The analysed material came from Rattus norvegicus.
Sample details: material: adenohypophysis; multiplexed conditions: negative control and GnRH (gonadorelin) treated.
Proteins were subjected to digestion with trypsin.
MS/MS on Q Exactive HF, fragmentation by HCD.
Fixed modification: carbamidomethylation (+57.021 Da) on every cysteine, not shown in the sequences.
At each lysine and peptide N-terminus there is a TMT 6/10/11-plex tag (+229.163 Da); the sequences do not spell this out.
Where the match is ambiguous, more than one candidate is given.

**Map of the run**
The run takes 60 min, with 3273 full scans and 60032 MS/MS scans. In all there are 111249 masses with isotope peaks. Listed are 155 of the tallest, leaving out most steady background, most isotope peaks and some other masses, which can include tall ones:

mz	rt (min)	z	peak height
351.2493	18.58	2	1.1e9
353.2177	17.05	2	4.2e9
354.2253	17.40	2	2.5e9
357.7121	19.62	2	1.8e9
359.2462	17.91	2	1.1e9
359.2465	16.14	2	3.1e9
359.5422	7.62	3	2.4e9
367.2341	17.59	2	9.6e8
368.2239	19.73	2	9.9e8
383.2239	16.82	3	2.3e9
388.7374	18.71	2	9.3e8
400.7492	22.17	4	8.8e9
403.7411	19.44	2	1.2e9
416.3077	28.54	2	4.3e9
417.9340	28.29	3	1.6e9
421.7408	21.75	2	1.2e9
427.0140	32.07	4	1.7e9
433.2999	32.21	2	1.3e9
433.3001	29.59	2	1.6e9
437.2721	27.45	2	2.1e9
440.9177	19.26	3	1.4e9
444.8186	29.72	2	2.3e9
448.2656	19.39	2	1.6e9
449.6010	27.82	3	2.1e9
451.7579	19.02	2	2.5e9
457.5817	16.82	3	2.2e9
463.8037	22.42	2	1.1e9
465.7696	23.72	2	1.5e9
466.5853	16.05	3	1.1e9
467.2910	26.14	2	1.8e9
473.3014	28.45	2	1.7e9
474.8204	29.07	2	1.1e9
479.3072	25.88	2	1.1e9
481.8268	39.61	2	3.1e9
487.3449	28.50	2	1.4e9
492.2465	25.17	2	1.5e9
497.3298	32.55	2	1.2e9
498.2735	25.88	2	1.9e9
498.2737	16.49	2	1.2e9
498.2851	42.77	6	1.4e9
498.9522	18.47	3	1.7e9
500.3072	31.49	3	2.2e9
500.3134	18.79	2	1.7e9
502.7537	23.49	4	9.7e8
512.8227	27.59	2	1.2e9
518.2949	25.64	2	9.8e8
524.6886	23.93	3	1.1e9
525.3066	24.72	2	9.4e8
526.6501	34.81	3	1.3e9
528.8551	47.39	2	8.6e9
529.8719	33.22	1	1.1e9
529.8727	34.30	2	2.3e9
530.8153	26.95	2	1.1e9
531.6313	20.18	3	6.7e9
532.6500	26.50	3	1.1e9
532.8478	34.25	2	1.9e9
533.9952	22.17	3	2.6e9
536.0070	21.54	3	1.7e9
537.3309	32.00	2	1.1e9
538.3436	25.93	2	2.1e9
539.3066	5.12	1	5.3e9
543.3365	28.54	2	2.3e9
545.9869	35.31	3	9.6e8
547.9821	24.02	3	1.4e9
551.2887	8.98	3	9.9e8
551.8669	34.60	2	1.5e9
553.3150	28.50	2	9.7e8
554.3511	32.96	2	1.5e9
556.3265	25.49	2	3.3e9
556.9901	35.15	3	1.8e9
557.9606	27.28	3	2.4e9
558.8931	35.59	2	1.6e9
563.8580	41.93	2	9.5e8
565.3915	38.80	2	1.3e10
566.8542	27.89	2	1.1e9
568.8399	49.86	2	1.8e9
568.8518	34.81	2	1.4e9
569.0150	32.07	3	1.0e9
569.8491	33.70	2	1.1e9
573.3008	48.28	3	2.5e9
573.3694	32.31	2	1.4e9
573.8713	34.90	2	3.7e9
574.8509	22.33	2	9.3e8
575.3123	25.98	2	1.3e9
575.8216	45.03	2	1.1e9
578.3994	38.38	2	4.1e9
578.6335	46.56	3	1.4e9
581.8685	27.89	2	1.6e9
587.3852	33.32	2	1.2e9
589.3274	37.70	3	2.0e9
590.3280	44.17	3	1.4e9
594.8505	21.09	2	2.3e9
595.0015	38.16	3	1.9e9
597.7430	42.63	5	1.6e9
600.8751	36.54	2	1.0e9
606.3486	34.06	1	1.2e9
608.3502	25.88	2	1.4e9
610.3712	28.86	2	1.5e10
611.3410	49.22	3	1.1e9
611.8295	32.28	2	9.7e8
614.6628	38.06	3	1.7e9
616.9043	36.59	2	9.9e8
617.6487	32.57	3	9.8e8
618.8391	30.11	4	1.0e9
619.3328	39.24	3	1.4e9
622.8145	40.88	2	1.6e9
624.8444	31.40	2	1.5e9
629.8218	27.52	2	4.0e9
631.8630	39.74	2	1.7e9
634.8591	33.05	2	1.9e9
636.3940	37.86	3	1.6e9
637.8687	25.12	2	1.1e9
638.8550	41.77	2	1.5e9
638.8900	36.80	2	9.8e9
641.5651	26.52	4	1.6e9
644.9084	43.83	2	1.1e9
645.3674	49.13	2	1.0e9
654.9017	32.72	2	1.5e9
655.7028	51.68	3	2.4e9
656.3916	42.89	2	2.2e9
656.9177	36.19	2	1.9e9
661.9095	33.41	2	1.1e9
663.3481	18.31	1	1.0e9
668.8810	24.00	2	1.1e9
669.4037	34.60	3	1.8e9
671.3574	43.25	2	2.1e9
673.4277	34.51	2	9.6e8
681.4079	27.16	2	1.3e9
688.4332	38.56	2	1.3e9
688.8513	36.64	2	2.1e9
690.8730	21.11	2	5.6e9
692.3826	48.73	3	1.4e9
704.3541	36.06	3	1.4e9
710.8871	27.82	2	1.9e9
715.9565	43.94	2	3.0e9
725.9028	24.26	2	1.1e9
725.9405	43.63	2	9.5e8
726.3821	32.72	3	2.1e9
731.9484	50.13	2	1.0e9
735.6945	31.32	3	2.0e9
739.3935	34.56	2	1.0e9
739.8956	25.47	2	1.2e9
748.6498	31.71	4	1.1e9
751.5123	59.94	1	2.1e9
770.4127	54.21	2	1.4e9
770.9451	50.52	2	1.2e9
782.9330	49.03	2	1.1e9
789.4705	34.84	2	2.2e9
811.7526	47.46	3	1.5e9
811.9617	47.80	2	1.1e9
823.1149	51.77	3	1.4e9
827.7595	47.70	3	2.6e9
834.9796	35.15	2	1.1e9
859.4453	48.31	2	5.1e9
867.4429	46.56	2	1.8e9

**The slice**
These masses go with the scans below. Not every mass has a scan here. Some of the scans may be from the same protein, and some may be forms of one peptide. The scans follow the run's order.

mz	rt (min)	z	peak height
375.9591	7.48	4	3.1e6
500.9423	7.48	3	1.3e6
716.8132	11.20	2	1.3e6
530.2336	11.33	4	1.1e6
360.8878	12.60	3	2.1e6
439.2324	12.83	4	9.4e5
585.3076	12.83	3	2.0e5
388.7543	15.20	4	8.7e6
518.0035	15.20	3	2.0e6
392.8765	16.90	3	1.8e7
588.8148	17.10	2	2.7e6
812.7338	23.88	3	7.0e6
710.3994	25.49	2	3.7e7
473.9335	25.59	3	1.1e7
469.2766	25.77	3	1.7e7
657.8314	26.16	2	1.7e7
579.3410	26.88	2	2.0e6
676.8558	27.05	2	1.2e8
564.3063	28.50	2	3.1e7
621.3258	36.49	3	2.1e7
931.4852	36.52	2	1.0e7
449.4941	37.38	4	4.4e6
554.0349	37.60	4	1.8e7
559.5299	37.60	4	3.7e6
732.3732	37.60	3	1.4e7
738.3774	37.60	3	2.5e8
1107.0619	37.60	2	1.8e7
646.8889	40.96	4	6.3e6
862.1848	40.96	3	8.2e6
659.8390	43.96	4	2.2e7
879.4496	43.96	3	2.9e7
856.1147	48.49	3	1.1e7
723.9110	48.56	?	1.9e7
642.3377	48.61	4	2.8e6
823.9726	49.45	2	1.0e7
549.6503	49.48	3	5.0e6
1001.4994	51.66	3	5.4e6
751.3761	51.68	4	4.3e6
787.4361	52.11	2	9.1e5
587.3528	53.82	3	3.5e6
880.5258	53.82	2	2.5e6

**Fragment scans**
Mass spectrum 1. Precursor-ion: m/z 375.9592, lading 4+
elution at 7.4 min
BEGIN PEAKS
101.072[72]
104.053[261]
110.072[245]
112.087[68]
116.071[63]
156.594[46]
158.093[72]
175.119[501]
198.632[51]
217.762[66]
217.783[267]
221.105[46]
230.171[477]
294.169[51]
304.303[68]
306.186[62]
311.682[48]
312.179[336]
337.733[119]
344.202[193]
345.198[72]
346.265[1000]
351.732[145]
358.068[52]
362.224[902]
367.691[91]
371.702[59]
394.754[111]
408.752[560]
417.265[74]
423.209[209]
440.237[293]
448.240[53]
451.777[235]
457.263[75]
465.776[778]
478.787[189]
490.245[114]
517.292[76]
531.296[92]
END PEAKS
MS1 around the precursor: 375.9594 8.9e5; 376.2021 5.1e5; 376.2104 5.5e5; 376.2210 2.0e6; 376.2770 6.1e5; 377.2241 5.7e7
Putative peptide: DKNNMQHR
Estimated probability: 99%
Fragment matches: 101.072 is immonium Q, 104.053 is immonium M, 110.072 is immonium H, 112.087 is immonium R-NH3, 156.594 is y(2)^2+, 158.093 is y(1)-NH3, 175.119 is y(1), 230.171 is cleaved tag, 294.169 is y(2)-H2O, 312.179 is y(2), 345.198 is b(1), 351.732 is b(2)^2+, 371.702 is parent-NH3^4+, 408.752 is b(3)^2+, 423.209 is y(3)-NH3, 440.237 is y(3), 457.263 is b(4)-NH3^2+, 465.776 is b(4)^2+, 531.296 is b(5)^2+

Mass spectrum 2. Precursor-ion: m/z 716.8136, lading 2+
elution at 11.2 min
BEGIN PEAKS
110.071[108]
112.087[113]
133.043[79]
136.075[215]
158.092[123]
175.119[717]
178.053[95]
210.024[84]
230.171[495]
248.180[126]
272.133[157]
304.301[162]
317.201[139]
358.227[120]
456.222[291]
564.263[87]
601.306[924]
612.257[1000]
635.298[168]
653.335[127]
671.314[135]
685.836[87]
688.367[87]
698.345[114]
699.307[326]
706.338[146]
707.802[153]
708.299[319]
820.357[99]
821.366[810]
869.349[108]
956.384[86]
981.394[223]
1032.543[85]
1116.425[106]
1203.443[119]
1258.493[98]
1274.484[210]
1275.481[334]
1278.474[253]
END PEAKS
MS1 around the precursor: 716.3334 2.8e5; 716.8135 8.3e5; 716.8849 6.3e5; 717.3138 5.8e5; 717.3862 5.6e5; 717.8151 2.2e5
Putative peptide: SCSAADCYNR
Estimated probability: 99%
Fragment matches: 112.087 is immonium R-NH3, 133.043 is immonium C(cam), 136.075 is immonium Y, 158.092 is y(1)-NH3, 175.119 is y(1), 230.171 is cleaved tag, 272.133 is y(2)-NH3, 317.201 is b(1), 564.263 is b(3), 612.257 is y(4), 635.298 is b(4), 706.338 is b(5), 707.802 is parent-H2O^2+, 708.299 is parent-NH3^2+, 821.366 is b(6), 869.349 is y(7), 956.384 is y(8), 981.394 is b(7), 1116.425 is y(9), 1258.493 is b(9)

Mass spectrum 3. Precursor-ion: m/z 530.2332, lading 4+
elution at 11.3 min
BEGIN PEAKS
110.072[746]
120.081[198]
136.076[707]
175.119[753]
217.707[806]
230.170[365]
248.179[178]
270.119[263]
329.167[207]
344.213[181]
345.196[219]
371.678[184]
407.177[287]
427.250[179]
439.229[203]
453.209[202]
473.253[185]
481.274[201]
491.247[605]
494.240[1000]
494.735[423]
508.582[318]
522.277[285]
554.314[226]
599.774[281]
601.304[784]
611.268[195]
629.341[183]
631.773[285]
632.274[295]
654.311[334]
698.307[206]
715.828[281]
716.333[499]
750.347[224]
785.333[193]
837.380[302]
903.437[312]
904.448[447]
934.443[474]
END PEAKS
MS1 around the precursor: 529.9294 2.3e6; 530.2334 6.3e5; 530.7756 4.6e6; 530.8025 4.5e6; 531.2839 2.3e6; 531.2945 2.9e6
Putative peptide: GM[Oxidation]GGHGYGGAGDASSGFHGGH
Estimated probability: 90%
Fragment matches: 110.072 is immonium H, 120.081 is immonium F, 136.076 is immonium Y, 230.170 is cleaved tag, 270.119 is y(3), 371.678 is b(6)^2+, 407.177 is y(4), 427.250 is b(3)-CH4SO, 453.209 is b(7)^2+, 491.247 is b(3), 611.268 is y(6), 631.773 is b(12)^2+, 632.274 is b(12)^2+ isotope, 785.333 is y(8)

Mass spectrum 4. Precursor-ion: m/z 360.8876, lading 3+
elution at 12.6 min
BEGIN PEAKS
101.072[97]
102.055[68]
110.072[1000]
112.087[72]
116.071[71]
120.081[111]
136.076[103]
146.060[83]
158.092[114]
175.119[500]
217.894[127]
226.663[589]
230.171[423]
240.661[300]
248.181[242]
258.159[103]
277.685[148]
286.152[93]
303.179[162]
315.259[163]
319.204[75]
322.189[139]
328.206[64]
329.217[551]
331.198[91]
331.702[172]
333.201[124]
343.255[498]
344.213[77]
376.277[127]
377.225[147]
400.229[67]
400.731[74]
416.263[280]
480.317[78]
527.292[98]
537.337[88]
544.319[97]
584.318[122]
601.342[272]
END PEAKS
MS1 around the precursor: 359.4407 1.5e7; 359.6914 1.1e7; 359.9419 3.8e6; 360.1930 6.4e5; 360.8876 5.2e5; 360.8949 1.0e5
Putative peptide: LHGQLQR
Estimated probability: 99%
Fragment matches: 101.072 is immonium Q, 110.072 is immonium H, 112.087 is immonium R-NH3, 158.092 is y(1)-NH3, 175.119 is y(1), 230.171 is cleaved tag, 240.661 is b(2)^2+, 286.152 is y(2)-NH3, 303.179 is y(2), 315.259 is a(1), 333.201 is b(4)^2+, 343.255 is b(1), 416.263 is y(3), 480.317 is b(2), 527.292 is y(4)-NH3, 537.337 is b(3), 544.319 is y(4), 584.318 is y(5)-NH3, 601.342 is y(5)

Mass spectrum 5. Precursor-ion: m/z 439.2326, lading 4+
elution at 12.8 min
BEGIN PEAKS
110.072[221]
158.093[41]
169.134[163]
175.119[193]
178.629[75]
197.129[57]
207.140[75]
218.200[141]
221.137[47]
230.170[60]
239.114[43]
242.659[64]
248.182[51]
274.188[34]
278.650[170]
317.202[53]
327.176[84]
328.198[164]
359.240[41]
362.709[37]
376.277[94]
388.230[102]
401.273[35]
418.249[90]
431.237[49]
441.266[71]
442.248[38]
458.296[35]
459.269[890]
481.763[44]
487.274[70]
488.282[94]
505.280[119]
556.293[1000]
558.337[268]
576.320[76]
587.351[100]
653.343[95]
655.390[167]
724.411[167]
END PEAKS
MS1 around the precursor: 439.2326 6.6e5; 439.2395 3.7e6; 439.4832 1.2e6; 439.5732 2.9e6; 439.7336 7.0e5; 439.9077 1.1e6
Putative peptide: STSATDTHHVELAR
Estimated probability: 99%
Fragment matches: 110.072 is immonium H, 158.093 is y(1)-NH3, 175.119 is y(1), 230.170 is cleaved tag, 317.202 is b(1), 359.240 is y(3), 362.709 is y(6)^2+, 418.249 is b(2), 431.237 is y(7)^2+, 481.763 is y(8)^2+, 487.274 is b(3)-H2O, 488.282 is y(4), 505.280 is b(3), 576.320 is b(4), 587.351 is y(5), 724.411 is y(6)

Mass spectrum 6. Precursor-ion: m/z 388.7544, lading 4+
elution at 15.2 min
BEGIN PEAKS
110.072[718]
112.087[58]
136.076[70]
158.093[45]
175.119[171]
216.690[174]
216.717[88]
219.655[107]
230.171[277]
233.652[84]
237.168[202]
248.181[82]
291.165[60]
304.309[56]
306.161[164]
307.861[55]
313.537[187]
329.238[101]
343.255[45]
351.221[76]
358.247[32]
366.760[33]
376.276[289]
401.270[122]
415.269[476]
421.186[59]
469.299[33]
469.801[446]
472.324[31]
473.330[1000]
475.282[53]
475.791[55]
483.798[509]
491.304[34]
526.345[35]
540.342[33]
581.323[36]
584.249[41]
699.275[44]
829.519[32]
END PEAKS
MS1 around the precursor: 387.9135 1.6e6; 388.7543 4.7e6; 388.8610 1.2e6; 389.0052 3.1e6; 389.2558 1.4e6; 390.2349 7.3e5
Putative peptide: KQNHLPK
Estimated probability: 99%
Fragment matches: 110.072 is immonium H, 230.171 is cleaved tag, 237.168 is y(2)^2+, 358.247 is b(2)^2+, 376.276 is y(1), 415.269 is b(3)^2+, 473.330 is y(2), 475.282 is b(4)-NH3^2+, 483.798 is b(4)^2+, 540.342 is b(5)^2+
Probably mixed in: VHDYDMR, 3+, precursor 388.86. Ions: 175.119 is y(1), 306.161 is y(2), 421.186 is y(3), 581.323 is b(3), 584.249 is y(4), 699.275 is y(5)

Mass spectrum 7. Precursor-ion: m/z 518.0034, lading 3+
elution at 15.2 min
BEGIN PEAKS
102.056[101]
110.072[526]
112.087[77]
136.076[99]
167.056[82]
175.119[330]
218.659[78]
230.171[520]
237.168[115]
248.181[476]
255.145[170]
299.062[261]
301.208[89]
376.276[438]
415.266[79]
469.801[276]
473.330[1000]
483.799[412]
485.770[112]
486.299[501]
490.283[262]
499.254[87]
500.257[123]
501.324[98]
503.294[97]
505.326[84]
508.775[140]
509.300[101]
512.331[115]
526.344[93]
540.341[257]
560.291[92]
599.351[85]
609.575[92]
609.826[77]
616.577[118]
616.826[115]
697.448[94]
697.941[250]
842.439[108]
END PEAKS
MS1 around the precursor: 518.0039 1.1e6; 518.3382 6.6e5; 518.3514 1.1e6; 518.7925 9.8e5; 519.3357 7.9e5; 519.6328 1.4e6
Same neutral mass as scan 6, at another charge and at about the same time. Recurring here: scan 6's b(3)^2+, b(4)^2+, b(5)^2+, y(1), y(2) and y(2)^2+.
Putative peptide: KQNHLPK
Estimated probability: 90%
Fragment matches: 110.072 is immonium H, 230.171 is cleaved tag, 237.168 is y(2)^2+, 376.276 is y(1), 415.266 is b(3)^2+, 473.330 is y(2), 483.799 is b(4)^2+, 512.331 is parent-NH3^3+, 540.341 is b(5)^2+

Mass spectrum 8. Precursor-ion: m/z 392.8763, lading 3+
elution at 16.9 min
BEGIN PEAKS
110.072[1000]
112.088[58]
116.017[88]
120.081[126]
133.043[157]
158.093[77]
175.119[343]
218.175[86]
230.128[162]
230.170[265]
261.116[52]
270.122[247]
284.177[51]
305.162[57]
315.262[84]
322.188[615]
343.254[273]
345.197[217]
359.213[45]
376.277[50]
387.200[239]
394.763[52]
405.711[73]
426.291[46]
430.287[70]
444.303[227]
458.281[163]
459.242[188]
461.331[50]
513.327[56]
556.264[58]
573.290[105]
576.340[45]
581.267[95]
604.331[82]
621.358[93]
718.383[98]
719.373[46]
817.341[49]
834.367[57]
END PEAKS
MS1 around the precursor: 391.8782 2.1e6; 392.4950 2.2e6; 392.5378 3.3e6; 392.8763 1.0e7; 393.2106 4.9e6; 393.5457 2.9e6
Putative peptide: ITCNHFR
Estimated probability: 99%
Fragment matches: 110.072 is immonium H, 112.088 is immonium R-NH3, 120.081 is immonium F, 133.043 is immonium C(cam), 158.093 is y(1)-NH3, 175.119 is y(1), 230.128 is y(3)^2+, 230.170 is cleaved tag, 305.162 is y(2)-NH3, 315.262 is a(1), 322.188 is y(2), 343.254 is b(1), 387.200 is parent-NH3^3+, 426.291 is b(2)-H2O, 444.303 is b(2), 459.242 is y(3), 556.264 is y(4)-NH3, 573.290 is y(4), 576.340 is a(3), 604.331 is b(3), 718.383 is b(4), 817.341 is y(6)-NH3, 834.367 is y(6)

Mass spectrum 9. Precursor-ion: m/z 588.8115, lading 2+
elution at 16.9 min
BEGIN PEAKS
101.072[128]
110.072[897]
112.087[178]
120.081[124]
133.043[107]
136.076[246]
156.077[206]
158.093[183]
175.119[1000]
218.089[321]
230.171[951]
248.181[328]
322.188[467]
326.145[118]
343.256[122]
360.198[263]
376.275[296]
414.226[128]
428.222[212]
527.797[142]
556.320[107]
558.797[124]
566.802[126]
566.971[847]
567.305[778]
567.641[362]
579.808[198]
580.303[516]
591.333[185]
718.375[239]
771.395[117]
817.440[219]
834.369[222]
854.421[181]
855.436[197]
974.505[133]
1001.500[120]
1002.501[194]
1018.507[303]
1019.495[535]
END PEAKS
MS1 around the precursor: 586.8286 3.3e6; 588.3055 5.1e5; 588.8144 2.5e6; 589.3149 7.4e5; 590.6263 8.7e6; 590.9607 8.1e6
Same neutral mass as scan 8, at another charge and at about the same time. The peaks in common include scan 8's b(1), b(4), y(1), y(2) and y(6).
Putative peptide: ITCNHFR
Estimated probability: 90%
Fragment matches: 110.072 is immonium H, 112.087 is immonium R-NH3, 120.081 is immonium F, 133.043 is immonium C(cam), 158.093 is y(1)-NH3, 175.119 is y(1), 230.171 is cleaved tag, 322.188 is y(2), 343.256 is b(1), 428.222 is b(5)^2+, 579.808 is parent-H2O^2+, 580.303 is parent-NH3^2+, 718.375 is b(4), 834.369 is y(6), 855.436 is b(5), 974.505 is a(6), 1002.501 is b(6)

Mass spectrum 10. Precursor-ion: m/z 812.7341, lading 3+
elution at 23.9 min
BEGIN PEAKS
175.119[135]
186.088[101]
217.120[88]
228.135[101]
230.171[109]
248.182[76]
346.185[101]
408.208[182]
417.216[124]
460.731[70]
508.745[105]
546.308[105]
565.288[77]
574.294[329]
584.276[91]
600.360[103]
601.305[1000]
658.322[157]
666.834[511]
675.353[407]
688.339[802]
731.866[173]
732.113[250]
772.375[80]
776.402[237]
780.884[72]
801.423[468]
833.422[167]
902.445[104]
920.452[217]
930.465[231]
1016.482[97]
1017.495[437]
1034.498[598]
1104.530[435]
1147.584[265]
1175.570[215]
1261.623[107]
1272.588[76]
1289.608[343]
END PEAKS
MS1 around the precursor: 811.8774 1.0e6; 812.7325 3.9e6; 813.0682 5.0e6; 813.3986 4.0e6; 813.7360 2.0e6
Putative peptide: SAGTETGSNINASSELSPSAGNR
Estimated probability: 99%
Fragment matches: 175.119 is y(1), 186.088 is internal NA, 228.135 is internal NI, 230.171 is cleaved tag, 346.185 is y(3), 417.216 is y(4), 546.308 is b(4), 584.276 is y(6)-NH3, 601.305 is y(6), 675.353 is b(5), 688.339 is y(7), 776.402 is b(6), 801.423 is y(8), 833.422 is b(7), 902.445 is b(8)-H2O, 920.452 is b(8), 930.465 is y(9), 1016.482 is b(9)-H2O, 1017.495 is y(10), 1034.498 is b(9), 1104.530 is y(11), 1147.584 is b(10), 1175.570 is y(12), 1261.623 is b(11), 1272.588 is y(13)-NH3, 1289.608 is y(13)

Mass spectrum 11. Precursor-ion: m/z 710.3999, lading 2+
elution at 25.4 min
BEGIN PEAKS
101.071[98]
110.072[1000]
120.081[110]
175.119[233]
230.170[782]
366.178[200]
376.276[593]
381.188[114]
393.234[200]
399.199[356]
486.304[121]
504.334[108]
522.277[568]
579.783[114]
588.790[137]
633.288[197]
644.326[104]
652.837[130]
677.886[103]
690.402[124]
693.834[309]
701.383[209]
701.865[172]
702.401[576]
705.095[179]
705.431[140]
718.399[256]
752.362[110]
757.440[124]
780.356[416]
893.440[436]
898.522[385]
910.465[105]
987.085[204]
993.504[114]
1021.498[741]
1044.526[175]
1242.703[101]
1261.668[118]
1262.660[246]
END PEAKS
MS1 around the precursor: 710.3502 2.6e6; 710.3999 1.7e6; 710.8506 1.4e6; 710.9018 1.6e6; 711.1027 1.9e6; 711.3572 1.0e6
Putative peptide: YEPVPNDK
Estimated probability: 95%
Fragment matches: 230.170 is cleaved tag, 376.276 is y(1), 393.234 is b(1), 522.277 is b(2), 690.402 is a(4), 702.401 is y(4), 718.399 is b(4), 898.522 is y(6), 1044.526 is b(7)

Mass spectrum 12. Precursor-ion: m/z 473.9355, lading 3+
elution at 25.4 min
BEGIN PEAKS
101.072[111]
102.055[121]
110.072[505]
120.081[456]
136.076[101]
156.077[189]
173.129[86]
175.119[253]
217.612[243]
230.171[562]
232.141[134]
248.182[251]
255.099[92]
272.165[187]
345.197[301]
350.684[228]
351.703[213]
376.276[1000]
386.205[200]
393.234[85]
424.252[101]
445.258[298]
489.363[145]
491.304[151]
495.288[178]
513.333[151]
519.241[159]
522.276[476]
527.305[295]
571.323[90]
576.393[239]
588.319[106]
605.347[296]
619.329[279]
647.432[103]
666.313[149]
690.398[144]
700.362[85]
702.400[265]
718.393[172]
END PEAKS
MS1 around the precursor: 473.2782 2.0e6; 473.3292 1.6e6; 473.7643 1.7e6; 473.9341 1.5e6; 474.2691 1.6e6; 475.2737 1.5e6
The same neutral mass as scan 11, at another charge and at about the same time. Recurring here: scan 11's b(1), b(2), b(4), y(1) and y(4).
Putative peptide: YEPVPNDK
Estimated probability: 99%
Fragment matches: 102.055 is immonium E, 136.076 is immonium Y, 230.171 is cleaved tag, 351.703 is y(4)^2+, 376.276 is y(1), 393.234 is b(1), 491.304 is y(2), 522.276 is b(2), 588.319 is y(3)-NH3, 605.347 is y(3), 619.329 is b(3), 702.400 is y(4), 718.393 is b(4)

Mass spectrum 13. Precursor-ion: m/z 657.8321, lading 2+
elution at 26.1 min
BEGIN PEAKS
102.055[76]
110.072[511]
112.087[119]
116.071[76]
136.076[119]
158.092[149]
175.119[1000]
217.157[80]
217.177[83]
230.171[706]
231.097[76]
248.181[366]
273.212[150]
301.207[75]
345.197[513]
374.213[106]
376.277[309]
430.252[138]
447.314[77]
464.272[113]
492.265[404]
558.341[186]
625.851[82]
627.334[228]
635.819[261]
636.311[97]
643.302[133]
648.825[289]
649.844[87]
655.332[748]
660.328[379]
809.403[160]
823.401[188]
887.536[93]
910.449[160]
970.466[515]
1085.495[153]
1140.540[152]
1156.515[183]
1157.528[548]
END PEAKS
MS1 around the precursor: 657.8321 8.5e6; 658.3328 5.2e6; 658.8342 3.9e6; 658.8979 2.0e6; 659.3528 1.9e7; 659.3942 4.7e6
Putative peptide: DFYPGTTER
Estimated probability: 99%
Fragment matches: 102.055 is immonium E, 112.087 is immonium R-NH3, 136.076 is immonium Y, 158.092 is y(1)-NH3, 175.119 is y(1), 230.171 is cleaved tag, 231.097 is internal TE, 345.197 is b(1), 464.272 is a(2), 492.265 is b(2), 627.334 is a(3), 643.302 is y(6)-NH3, 648.825 is parent-H2O^2+, 655.332 is b(3), 660.328 is y(6), 809.403 is b(5), 823.401 is y(7), 910.449 is b(6), 970.466 is y(8), 1140.540 is b(8)

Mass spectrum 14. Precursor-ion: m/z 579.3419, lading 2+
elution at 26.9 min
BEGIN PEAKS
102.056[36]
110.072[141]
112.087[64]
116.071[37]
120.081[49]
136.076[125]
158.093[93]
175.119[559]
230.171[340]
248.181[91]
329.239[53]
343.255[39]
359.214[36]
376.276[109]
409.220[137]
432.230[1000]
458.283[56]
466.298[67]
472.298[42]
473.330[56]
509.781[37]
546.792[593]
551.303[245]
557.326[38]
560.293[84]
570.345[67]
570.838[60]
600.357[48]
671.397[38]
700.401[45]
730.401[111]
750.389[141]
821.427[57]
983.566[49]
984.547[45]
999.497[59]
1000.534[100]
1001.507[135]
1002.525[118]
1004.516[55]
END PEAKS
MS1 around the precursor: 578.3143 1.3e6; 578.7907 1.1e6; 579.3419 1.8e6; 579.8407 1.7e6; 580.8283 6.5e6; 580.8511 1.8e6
Putative peptide: VEPTIVDR
Estimated probability: 90%
Fragment matches: 102.056 is immonium E, 112.087 is immonium R-NH3, 158.093 is y(1)-NH3, 175.119 is y(1), 230.171 is cleaved tag, 329.239 is b(1), 458.283 is b(2), 700.401 is y(6), 983.566 is b(7)

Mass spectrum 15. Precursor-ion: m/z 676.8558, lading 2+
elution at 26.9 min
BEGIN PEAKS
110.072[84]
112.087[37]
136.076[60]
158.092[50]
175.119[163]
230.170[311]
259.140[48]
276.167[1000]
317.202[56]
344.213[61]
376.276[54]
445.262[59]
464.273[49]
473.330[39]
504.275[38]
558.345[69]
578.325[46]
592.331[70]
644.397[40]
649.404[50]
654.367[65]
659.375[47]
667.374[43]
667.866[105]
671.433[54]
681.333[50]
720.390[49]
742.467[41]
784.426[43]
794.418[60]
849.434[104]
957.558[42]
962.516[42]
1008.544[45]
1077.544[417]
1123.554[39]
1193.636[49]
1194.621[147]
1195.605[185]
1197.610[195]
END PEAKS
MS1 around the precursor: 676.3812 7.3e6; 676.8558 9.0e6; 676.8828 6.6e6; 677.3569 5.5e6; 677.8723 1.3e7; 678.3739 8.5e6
Putative peptide: SFQQELDTR
Estimated probability: 99%
Fragment matches: 112.087 is immonium R-NH3, 158.092 is y(1)-NH3, 175.119 is y(1), 230.170 is cleaved tag, 259.140 is y(2)-NH3, 276.167 is y(2), 317.202 is b(1), 464.273 is b(2), 504.275 is y(4), 592.331 is b(3), 720.390 is b(4), 849.434 is b(5), 962.516 is b(6), 1077.544 is b(7)
Probably mixed in: NTIIATGGYGR, 2+, precursor 676.38. Ions: 445.262 is b(2), 558.345 is b(3), 671.433 is b(4), 681.333 is y(7), 742.467 is b(5), 794.418 is y(8), 957.558 is b(8), 1008.544 is y(10)

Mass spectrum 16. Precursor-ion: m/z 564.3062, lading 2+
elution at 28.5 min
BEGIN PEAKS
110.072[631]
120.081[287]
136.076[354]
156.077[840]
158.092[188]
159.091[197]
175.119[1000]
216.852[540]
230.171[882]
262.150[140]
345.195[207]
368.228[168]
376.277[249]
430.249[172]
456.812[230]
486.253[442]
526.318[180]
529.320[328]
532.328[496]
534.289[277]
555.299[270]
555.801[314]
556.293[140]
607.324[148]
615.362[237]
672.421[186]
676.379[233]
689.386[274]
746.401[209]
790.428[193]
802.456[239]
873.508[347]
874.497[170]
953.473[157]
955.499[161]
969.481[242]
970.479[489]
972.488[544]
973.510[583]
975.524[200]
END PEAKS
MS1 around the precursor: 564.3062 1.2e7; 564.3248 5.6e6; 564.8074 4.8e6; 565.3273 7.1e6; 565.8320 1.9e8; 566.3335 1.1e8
Putative peptide: AEVFNYR
Estimated probability: 98%
Fragment matches: 120.081 is immonium F, 136.076 is immonium Y, 158.092 is y(1)-NH3, 175.119 is y(1), 230.171 is cleaved tag, 430.249 is b(2), 529.320 is b(3), 555.299 is parent-H2O^2+, 555.801 is parent-NH3^2+, 676.379 is b(4), 790.428 is b(5)

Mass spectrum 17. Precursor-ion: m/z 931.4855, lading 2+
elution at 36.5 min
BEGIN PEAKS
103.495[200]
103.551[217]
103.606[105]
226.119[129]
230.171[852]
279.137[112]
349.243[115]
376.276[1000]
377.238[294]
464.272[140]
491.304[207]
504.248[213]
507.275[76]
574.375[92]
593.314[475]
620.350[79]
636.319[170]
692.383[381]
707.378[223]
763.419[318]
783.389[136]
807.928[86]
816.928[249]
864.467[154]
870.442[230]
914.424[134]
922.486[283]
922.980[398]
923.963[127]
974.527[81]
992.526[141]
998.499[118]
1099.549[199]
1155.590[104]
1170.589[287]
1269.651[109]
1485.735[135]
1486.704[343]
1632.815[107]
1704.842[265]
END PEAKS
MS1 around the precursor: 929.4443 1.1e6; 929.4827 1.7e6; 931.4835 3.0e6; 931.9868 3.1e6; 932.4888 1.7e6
Putative peptide: FSEVATQYSEDK
Estimated probability: 99%
Fragment matches: 230.171 is cleaved tag, 349.243 is a(1), 376.276 is y(1), 377.238 is b(1), 464.272 is b(2), 491.304 is y(2), 593.314 is b(3), 620.350 is y(3), 692.383 is b(4), 707.378 is y(4), 763.419 is b(5), 864.467 is b(6), 870.442 is y(5), 922.486 is parent-H2O^2+, 922.980 is parent-H2O^2+ isotope, 992.526 is b(7), 998.499 is y(6), 1099.549 is y(7), 1155.590 is b(8), 1170.589 is y(8), 1269.651 is y(9), 1485.735 is y(11), 1486.704 is b(11)

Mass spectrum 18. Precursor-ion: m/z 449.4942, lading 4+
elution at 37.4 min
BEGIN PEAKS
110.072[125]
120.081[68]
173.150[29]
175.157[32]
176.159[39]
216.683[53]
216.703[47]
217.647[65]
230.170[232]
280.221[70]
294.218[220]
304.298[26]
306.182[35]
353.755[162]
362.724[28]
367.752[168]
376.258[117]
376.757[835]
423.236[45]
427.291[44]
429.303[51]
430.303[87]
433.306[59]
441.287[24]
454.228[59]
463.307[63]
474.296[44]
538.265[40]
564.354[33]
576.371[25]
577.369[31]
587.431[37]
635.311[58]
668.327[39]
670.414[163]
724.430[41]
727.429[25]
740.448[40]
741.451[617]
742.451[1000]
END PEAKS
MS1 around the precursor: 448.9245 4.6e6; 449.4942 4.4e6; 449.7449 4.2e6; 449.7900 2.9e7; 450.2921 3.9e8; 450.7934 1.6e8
Putative peptide: MIHLLAHDPDFTR
Estimated probability: 70%
Fragment matches: 110.072 is immonium H, 120.081 is immonium F, 230.170 is cleaved tag, 306.182 is b(3)^2+, 362.724 is b(4)^2+, 423.236 is y(3), 474.296 is b(2), 538.265 is y(4), 635.311 is y(5)

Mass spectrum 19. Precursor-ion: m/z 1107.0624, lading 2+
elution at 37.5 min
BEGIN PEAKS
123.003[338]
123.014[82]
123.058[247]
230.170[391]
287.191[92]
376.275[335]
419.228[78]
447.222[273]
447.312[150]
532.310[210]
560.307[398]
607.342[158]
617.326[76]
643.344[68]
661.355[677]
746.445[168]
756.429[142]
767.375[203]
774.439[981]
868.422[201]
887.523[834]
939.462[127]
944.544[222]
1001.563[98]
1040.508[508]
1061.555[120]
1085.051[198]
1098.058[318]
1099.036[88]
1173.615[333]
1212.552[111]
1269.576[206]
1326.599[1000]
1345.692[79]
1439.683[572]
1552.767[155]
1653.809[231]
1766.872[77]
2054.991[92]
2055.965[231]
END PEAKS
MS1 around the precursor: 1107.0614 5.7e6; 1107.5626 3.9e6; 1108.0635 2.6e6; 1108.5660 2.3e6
Putative peptide: GCITIIGGGDTATCCAK
Estimated probability: 99%
Fragment matches: 230.170 is cleaved tag, 287.191 is b(1), 376.275 is y(1), 419.228 is a(2), 447.222 is b(2), 447.312 is y(2), 532.310 is a(3), 560.307 is b(3), 607.342 is y(3), 643.344 is b(4)-H2O, 661.355 is b(4), 746.445 is a(5), 756.429 is b(5)-H2O, 767.375 is y(4), 774.439 is b(5), 868.422 is y(5), 887.523 is b(6), 939.462 is y(6), 944.544 is b(7), 1001.563 is b(8), 1040.508 is y(7), 1098.058 is parent-H2O^2+, 1173.615 is b(10), 1212.552 is y(9), 1269.576 is y(10), 1326.599 is y(11), 1345.692 is b(12), 1439.683 is y(12), 1552.767 is y(13), 1653.809 is y(14)

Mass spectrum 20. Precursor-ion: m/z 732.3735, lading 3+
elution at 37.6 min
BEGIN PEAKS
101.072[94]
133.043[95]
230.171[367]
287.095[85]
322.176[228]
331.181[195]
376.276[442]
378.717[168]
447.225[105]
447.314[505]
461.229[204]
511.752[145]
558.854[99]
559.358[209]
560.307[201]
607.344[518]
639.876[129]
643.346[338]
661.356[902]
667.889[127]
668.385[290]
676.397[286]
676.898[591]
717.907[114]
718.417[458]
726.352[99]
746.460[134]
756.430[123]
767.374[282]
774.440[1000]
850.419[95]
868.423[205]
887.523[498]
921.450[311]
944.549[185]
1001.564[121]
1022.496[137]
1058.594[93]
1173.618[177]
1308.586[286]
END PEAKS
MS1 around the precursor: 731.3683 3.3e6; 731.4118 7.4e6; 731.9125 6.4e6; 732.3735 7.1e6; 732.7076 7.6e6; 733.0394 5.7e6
Putative peptide: GCITIIGGGDT[Dehydrated]ATCCAK
Estimated probability: 45%
Also possible: GCITIIGGGDTAT[Dehydrated]CCAK (confidence 35%)
The site of the modification is ambiguous.
Fragment matches, assuming the first: 133.043 is immonium C(cam), 230.171 is cleaved tag, 376.276 is y(1), 447.225 is b(2), 447.314 is y(2), 461.229 is y(6)-H2O^2+, 511.752 is y(7)^2+, 560.307 is b(3), 607.344 is y(3), 643.346 is b(4)-H2O, 661.356 is b(4), 756.430 is b(5)-H2O, 767.374 is y(4), 774.440 is b(5), 850.419 is y(5)-H2O, 868.423 is y(5), 887.523 is b(6), 921.450 is y(6)-H2O, 944.549 is b(7), 1001.564 is b(8), 1022.496 is y(7), 1058.594 is b(9), 1173.618 is b(10), 1308.586 is y(11)

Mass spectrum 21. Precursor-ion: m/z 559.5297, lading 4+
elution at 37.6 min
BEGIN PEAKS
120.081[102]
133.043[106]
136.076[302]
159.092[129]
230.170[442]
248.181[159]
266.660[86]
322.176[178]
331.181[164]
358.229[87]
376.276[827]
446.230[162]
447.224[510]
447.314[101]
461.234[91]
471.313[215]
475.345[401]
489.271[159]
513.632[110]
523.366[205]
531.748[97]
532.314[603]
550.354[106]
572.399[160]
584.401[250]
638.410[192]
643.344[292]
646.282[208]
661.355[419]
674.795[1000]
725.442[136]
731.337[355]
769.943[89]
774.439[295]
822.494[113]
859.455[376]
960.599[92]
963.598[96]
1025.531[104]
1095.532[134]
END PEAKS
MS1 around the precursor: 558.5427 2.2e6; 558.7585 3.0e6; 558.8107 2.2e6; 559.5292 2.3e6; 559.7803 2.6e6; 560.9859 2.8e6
Putative peptide: GCITIIGGGDTATCCAK with a sodium ion in place of a proton (+21.982 Da); the site is not settled
Estimated probability: 40%
Fragment matches: 133.043 is immonium C(cam), 230.170 is cleaved tag, 376.276 is y(1), 447.224 is b(2), 447.314 is y(2), 461.234 is y(6)-H2O^2+, 532.314 is a(3), 643.344 is b(4)-H2O, 646.282 is y(10)^2+, 661.355 is b(4), 674.795 is y(11)^2+, 731.337 is y(12)^2+, 774.439 is b(5)

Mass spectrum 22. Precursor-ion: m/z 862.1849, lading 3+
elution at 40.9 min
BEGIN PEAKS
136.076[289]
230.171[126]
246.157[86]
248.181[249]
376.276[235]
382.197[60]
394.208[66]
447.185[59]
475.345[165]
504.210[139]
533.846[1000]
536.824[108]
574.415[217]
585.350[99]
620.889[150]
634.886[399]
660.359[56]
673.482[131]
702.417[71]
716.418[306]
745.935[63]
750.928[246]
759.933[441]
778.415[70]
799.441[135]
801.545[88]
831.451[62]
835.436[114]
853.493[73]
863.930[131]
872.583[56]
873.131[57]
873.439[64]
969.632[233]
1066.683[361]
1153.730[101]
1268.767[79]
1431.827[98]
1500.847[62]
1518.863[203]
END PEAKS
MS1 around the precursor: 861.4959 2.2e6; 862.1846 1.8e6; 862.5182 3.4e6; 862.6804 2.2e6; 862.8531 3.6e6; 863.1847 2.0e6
Putative peptide: KLEEGGPVYSPPAQVVVK
Estimated probability: 99%
Fragment matches: 136.076 is immonium Y, 230.171 is cleaved tag, 376.276 is y(1), 394.208 is internal PPAQ, 475.345 is y(2), 533.846 is y(8)^2+, 536.824 is b(6)^2+, 574.415 is y(3), 585.350 is b(7)^2+, 634.886 is b(8)^2+, 673.482 is y(4), 716.418 is b(9)^2+, 750.928 is b(10)-H2O^2+, 759.933 is b(10)^2+, 801.545 is y(5), 872.583 is y(6), 969.632 is y(7), 1066.683 is y(8), 1268.767 is b(8), 1431.827 is b(9), 1500.847 is b(10)-H2O, 1518.863 is b(10)

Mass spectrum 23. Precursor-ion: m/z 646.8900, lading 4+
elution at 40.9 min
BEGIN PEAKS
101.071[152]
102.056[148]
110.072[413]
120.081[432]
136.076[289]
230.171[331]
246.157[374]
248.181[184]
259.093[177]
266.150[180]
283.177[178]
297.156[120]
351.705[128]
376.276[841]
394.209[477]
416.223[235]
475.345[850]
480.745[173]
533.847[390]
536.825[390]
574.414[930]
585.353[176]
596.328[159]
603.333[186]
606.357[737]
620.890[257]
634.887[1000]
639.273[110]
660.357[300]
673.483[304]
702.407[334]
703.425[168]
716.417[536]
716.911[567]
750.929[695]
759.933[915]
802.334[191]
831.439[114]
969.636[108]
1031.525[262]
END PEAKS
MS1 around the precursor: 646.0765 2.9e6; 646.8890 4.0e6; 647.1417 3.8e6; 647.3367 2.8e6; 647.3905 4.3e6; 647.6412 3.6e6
The same neutral mass as scan 22, at another charge and at about the same time. Shared peaks include scan 22's b(9)^2+, b(10)^2+, y(1), y(2), y(3), y(4), y(7) and y(8)^2+.
Putative peptide: KLEEGGPVYSPPAQVVVK
Estimated probability: 99%
Fragment matches: 101.071 is immonium Q, 102.056 is immonium E, 136.076 is immonium Y, 230.171 is cleaved tag, 259.093 is internal EE, 266.150 is internal PPA, 297.156 is internal PAQ, 376.276 is y(1), 394.209 is internal PPAQ, 475.345 is y(2), 533.847 is y(8)^2+, 536.825 is b(6)^2+, 574.414 is y(3), 585.353 is b(7)^2+, 634.887 is b(8)^2+, 673.483 is y(4), 716.417 is b(9)^2+, 750.929 is b(10)-H2O^2+, 759.933 is b(10)^2+, 969.636 is y(7)

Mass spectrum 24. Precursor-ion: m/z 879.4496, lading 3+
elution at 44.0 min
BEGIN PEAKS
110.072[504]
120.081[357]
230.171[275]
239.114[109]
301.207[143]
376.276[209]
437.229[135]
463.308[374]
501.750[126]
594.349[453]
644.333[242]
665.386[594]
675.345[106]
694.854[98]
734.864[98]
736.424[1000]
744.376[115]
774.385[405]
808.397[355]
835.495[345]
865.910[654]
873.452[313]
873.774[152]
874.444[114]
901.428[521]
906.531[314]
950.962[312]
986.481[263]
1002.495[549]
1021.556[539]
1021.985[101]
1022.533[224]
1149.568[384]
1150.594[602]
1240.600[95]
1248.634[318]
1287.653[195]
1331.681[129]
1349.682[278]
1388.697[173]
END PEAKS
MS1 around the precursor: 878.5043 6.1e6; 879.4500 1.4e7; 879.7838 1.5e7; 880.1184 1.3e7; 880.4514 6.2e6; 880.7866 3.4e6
Putative peptide: ATGEADVEFVTHEDAVAAMSK
Estimated probability: 99%
Fragment matches: 110.072 is immonium H, 120.081 is immonium F, 230.171 is cleaved tag, 239.114 is internal TH, 301.207 is b(1), 376.276 is y(1), 463.308 is y(2), 594.349 is y(3), 644.333 is y(10)^2+, 665.386 is y(4), 694.854 is y(11)^2+, 734.864 is b(12)-H2O^2+, 736.424 is y(5), 774.385 is b(6), 808.397 is b(13)^2+, 835.495 is y(6), 865.910 is b(14)^2+, 873.452 is b(7), 873.774 is parent-NH3^3+, 901.428 is b(15)^2+, 906.531 is y(7), 950.962 is b(16)^2+, 986.481 is b(17)^2+, 1002.495 is b(8), 1021.556 is y(8), 1149.568 is b(9), 1150.594 is y(9), 1248.634 is b(10), 1287.653 is y(10), 1331.681 is b(11)-H2O, 1349.682 is b(11), 1388.697 is y(11)

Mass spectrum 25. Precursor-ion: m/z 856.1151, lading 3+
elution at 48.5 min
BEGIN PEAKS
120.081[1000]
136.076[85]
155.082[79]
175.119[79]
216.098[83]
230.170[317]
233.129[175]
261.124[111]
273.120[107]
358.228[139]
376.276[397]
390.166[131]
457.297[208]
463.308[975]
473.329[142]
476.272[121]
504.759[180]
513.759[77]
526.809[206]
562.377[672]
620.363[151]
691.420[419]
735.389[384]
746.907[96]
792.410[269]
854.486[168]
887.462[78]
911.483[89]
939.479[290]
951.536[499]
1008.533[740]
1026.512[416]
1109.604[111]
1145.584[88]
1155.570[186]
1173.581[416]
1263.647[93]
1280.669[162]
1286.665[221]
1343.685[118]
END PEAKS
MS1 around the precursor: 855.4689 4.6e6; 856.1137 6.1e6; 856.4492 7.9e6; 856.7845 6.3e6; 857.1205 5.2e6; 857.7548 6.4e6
Putative peptide: QVYDGFSFIGNTGPYEVSK
Estimated probability: 99%
Fragment matches: 120.081 is immonium F, 136.076 is immonium Y, 155.082 is internal GP, 216.098 is internal NT, 230.170 is cleaved tag, 233.129 is internal PY-CO, 261.124 is internal PY, 273.120 is internal GNT, 358.228 is b(1), 376.276 is y(1), 390.166 is internal PYE, 457.297 is b(2), 463.308 is y(2), 476.272 is y(6)^2+, 562.377 is y(3), 620.363 is b(3), 691.420 is y(4), 735.389 is b(4), 792.410 is b(5), 854.486 is y(5), 911.483 is a(6), 939.479 is b(6), 951.536 is y(6), 1026.512 is b(7), 1109.604 is y(8), 1145.584 is a(8), 1155.570 is b(8)-H2O, 1173.581 is b(8), 1263.647 is y(10)-NH3, 1280.669 is y(10), 1286.665 is b(9), 1343.685 is b(10)

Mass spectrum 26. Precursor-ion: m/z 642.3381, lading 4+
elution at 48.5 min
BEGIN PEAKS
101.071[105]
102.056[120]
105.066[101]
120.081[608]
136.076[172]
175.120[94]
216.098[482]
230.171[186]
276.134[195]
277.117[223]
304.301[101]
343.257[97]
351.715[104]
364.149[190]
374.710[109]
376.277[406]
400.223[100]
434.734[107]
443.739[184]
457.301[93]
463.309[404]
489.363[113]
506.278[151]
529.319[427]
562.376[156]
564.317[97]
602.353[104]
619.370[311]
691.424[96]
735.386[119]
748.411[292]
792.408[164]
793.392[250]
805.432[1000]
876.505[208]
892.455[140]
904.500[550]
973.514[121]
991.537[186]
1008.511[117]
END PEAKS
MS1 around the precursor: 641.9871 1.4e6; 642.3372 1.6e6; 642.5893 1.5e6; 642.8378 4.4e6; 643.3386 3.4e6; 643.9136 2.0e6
The same neutral mass as scan 25, in a different charge state and at about the same time. Recurring here: that scan's b(2), b(4), b(5), y(1), y(2), y(3) and y(4).
Putative peptide: QVYDGFSFIGNTGPYEVSK
Estimated probability: 90%
Fragment matches: 101.071 is immonium Q, 102.056 is immonium E, 120.081 is immonium F, 136.076 is immonium Y, 216.098 is internal NT, 230.171 is cleaved tag, 376.277 is y(1), 457.301 is b(2), 463.309 is y(2), 562.376 is y(3), 602.353 is b(3)-H2O, 691.424 is y(4), 735.386 is b(4), 792.408 is b(5), 805.432 is y(13)-H2O^2+, 991.537 is y(7)-NH3, 1008.511 is b(7)-H2O

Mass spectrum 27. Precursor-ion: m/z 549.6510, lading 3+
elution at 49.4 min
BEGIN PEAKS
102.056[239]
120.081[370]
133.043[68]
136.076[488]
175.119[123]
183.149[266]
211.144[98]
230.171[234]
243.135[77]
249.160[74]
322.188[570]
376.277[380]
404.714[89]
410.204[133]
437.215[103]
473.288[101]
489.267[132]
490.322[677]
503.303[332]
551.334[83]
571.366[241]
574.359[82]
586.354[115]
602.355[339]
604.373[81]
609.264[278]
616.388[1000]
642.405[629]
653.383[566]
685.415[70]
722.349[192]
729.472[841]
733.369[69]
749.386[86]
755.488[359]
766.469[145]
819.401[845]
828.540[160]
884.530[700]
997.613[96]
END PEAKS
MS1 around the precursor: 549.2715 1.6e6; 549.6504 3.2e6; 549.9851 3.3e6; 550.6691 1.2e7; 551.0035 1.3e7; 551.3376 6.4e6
Putative peptide: SSVLLVPLGDDFR
Estimated probability: 99%
Fragment matches: 120.081 is immonium F, 175.119 is y(1), 183.149 is internal PL-CO, 211.144 is internal PL, 230.171 is cleaved tag, 322.188 is y(2), 410.204 is y(7)^2+, 437.215 is y(3), 503.303 is b(3), 609.264 is y(5), 616.388 is b(4), 722.349 is y(6), 729.472 is b(5), 819.401 is y(7), 828.540 is b(6)

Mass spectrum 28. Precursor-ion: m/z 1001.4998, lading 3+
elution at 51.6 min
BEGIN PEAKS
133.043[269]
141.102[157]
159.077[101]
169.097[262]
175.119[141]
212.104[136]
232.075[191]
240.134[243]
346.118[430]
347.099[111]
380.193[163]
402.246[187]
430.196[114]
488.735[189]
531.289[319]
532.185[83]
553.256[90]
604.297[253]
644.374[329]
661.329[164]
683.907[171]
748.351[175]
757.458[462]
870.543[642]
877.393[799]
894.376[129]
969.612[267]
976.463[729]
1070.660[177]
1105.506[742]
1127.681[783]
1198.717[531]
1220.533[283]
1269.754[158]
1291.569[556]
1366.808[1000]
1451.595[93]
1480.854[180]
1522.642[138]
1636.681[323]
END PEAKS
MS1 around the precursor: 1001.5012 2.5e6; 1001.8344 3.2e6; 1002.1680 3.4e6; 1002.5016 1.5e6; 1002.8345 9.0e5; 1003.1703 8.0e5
Putative peptide: DCVGSEVEN[Deamidated]ACANPAAGTVILLENLR
Estimated probability: 99%
Fragment matches: 133.043 is immonium C(cam), 141.102 is internal PA-CO, 159.077 is internal GT, 169.097 is internal PA, 175.119 is y(1), 212.104 is internal NP, 232.075 is internal AC, 240.134 is internal PAA, 346.118 is internal CAN, 402.246 is y(3), 531.289 is y(4), 604.297 is b(3), 644.374 is y(5), 683.907 is y(13)^2+, 748.351 is b(5), 757.458 is y(6), 870.543 is y(7), 877.393 is b(6), 969.612 is y(8), 976.463 is b(7), 1070.660 is y(9), 1105.506 is b(8), 1127.681 is y(10), 1198.717 is y(11), 1220.533 is b(9), 1269.754 is y(12), 1291.569 is b(10), 1366.808 is y(13), 1451.595 is b(11), 1480.854 is y(14), 1522.642 is b(12), 1636.681 is b(13)

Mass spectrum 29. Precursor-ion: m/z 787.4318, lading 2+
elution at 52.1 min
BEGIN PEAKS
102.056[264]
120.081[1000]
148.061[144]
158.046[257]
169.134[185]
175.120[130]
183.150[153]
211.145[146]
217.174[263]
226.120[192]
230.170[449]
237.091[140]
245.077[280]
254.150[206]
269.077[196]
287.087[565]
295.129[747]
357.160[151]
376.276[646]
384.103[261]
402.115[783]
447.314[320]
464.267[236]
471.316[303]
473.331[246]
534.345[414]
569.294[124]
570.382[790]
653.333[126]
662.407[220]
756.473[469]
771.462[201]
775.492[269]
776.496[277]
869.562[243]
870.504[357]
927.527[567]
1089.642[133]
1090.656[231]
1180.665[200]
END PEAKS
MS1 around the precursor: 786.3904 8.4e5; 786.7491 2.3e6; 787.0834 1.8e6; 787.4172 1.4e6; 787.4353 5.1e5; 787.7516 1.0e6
Putative peptide: QIVWNGPVGVFE
Estimated probability: 99%
Fragment matches: 102.056 is immonium E, 120.081 is immonium F, 148.061 is y(1), 230.170 is cleaved tag, 254.150 is internal GPV, 295.129 is y(2), 471.316 is b(2), 570.382 is b(3), 870.504 is b(5), 927.527 is b(6), 1180.665 is b(9)

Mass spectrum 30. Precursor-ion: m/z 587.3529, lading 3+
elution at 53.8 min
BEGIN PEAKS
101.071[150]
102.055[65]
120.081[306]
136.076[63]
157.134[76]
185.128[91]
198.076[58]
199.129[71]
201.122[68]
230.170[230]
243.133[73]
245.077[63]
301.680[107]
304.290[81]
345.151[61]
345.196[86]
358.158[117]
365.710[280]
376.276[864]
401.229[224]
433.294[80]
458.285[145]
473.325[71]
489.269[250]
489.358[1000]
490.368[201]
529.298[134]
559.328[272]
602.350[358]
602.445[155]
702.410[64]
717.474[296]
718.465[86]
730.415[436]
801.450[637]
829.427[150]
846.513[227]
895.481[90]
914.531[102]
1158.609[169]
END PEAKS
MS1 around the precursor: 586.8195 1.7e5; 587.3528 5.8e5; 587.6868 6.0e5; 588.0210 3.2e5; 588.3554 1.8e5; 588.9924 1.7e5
Putative peptide: MAGLQALEDIIK
Estimated probability: 99%
Fragment matches: 101.071 is immonium Q, 102.055 is immonium E, 157.134 is internal AL-CO, 185.128 is internal AL, 230.170 is cleaved tag, 243.133 is internal LE, 245.077 is internal ED, 358.158 is internal LED, 376.276 is y(1), 489.269 is b(3), 489.358 is y(2), 602.350 is b(4), 602.445 is y(3), 717.474 is y(4), 730.415 is b(5), 801.450 is b(6), 846.513 is y(5), 914.531 is b(7), 1158.609 is b(9)

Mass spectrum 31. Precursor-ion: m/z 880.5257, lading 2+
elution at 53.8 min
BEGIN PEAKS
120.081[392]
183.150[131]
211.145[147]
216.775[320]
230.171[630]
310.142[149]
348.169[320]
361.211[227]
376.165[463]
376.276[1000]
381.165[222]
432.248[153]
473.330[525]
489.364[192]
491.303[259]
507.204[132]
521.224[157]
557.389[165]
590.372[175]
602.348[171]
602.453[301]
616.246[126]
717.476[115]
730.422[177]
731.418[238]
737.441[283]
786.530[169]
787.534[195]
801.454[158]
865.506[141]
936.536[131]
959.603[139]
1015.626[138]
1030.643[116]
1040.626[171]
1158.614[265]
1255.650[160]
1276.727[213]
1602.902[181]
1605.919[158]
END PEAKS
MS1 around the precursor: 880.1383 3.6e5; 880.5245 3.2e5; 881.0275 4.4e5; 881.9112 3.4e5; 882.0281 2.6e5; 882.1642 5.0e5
The same neutral mass as scan 30, at another charge and at about the same time. The peaks in common include that scan's b(4), b(5), b(6), b(9), y(1), y(2), y(3) and y(4).
Putative peptide: MAGLQALEDIIK
Estimated probability: 99%
Fragment matches: 230.171 is cleaved tag, 361.211 is b(1), 376.276 is y(1), 432.248 is b(2), 489.364 is y(2), 602.348 is b(4), 602.453 is y(3), 717.476 is y(4), 730.422 is b(5), 801.454 is b(6), 959.603 is y(6), 1030.643 is y(7), 1158.614 is b(9)

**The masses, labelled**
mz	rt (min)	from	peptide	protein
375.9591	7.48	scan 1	DKNNMQHR	Hnrnph3
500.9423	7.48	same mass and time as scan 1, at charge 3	DKNNMQHR	Hnrnph3
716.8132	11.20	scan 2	SCSAADCYNR	RCG31730, isoform CRA_b (A6JNL8)
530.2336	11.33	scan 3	GM[Oxidation]GGHGYGGAGDASSGFHGGH	Hnrnph3
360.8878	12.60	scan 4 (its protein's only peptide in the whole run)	LHGQLQR	Xpo4 (rests on one peptide)
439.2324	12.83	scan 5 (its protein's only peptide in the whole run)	STSATDTHHVELAR	Bckdk (rests on one peptide)
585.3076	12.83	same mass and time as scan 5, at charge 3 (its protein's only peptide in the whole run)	STSATDTHHVELAR	Bckdk (rests on one peptide)
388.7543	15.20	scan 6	KQNHLPK	RCG31730, isoform CRA_b (A6JNL8)
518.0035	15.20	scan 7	KQNHLPK	RCG31730, isoform CRA_b (A6JNL8)
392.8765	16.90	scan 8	ITCNHFR	Man2a2
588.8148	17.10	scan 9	ITCNHFR	Man2a2
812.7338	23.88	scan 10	SAGTETGSNINASSELSPSAGNR	Pds5a
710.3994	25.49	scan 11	YEPVPNDK	RCG31730, isoform CRA_b (A6JNL8)
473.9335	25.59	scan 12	YEPVPNDK	RCG31730, isoform CRA_b (A6JNL8)
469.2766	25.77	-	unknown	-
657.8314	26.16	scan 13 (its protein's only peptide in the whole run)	DFYPGTTER	Nova1 (rests on one peptide)
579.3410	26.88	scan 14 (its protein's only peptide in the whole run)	VEPTIVDR	Zfp609 (rests on one peptide)
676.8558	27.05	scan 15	SFQQELDTR	Tsnax
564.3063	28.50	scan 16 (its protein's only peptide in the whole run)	AEVFNYR	Armcx2 (rests on one peptide)
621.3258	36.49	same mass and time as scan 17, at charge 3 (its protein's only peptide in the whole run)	FSEVATQYSEDK	Pin4 (rests on one peptide)
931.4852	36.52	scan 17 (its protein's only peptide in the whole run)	FSEVATQYSEDK	Pin4 (rests on one peptide)
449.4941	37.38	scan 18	MIHLLAHDPDFTR (uncertain)	Pds5a, if the peptide is right
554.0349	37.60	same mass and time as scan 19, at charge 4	GCITIIGGGDTATCCAK	Pgk1
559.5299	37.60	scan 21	GCITIIGGGDTATCCAK + a sodium ion in place of a proton (+21.982 Da) (site open) (only a guess)	Pgk1, if the peptide is right
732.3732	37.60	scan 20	GCITIIGGGDT[Dehydrated]ATCCAK (only a guess)	Pgk1, if the peptide is right
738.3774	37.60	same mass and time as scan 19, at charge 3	GCITIIGGGDTATCCAK	Pgk1
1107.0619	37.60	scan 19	GCITIIGGGDTATCCAK	Pgk1
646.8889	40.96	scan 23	KLEEGGPVYSPPAQVVVK	Letm1
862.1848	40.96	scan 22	KLEEGGPVYSPPAQVVVK	Letm1
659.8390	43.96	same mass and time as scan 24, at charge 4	ATGEADVEFVTHEDAVAAMSK	Hnrnph3
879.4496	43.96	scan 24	ATGEADVEFVTHEDAVAAMSK	Hnrnph3
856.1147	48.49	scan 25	QVYDGFSFIGNTGPYEVSK	Tsnax
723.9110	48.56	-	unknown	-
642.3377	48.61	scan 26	QVYDGFSFIGNTGPYEVSK	Tsnax
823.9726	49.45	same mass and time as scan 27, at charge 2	SSVLLVPLGDDFR	Man2a2
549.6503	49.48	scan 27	SSVLLVPLGDDFR	Man2a2
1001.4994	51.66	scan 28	DCVGSEVEN[Deamidated]ACANPAAGTVILLENLR	Pgk1
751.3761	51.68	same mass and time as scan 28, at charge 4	DCVGSEVEN[Deamidated]ACANPAAGTVILLENLR	Pgk1
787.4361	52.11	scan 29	QIVWNGPVGVFE	Pgk1
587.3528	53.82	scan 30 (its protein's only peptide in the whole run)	MAGLQALEDIIK	Heatr5b (rests on one peptide)
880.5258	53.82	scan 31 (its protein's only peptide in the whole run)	MAGLQALEDIIK	Heatr5b (rests on one peptide)

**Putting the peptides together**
- Scans 1, 3 and 24: 3 peptides of Heterogeneous nuclear ribonucleoprotein H3 (Hnrnph3, D4ABK7). These scans cover residues 175-195 and 233-261 of its 346 residues.
- Scans 2, 6, 7, 11 and 12: 3 peptides of RCG31730, isoform CRA_b (rCG_31730, A6JNL8). These scans cover residues 69-76, 134-143 and 160-166 of its 218 residues.
- Scans 8, 9 and 27: 2 peptides of Alpha-mannosidase (Man2a2, D4A4J3). These scans cover residues 416-428 and 981-987 of its 1164 residues.
- Scans 15, 25 and 26: 2 peptides of Translin-associated protein X (Tsnax, Q9JHB5). These scans cover residues 41-49 and 223-241 of its 290 residues.
- Scans 19, 28 and 29: 3 peptides of Phosphoglycerate kinase 1 (Pgk1, P16617). These scans cover residues 98-123, 333-344 and 366-382 of its 417 residues. Scans 20 and 21 may belong here too.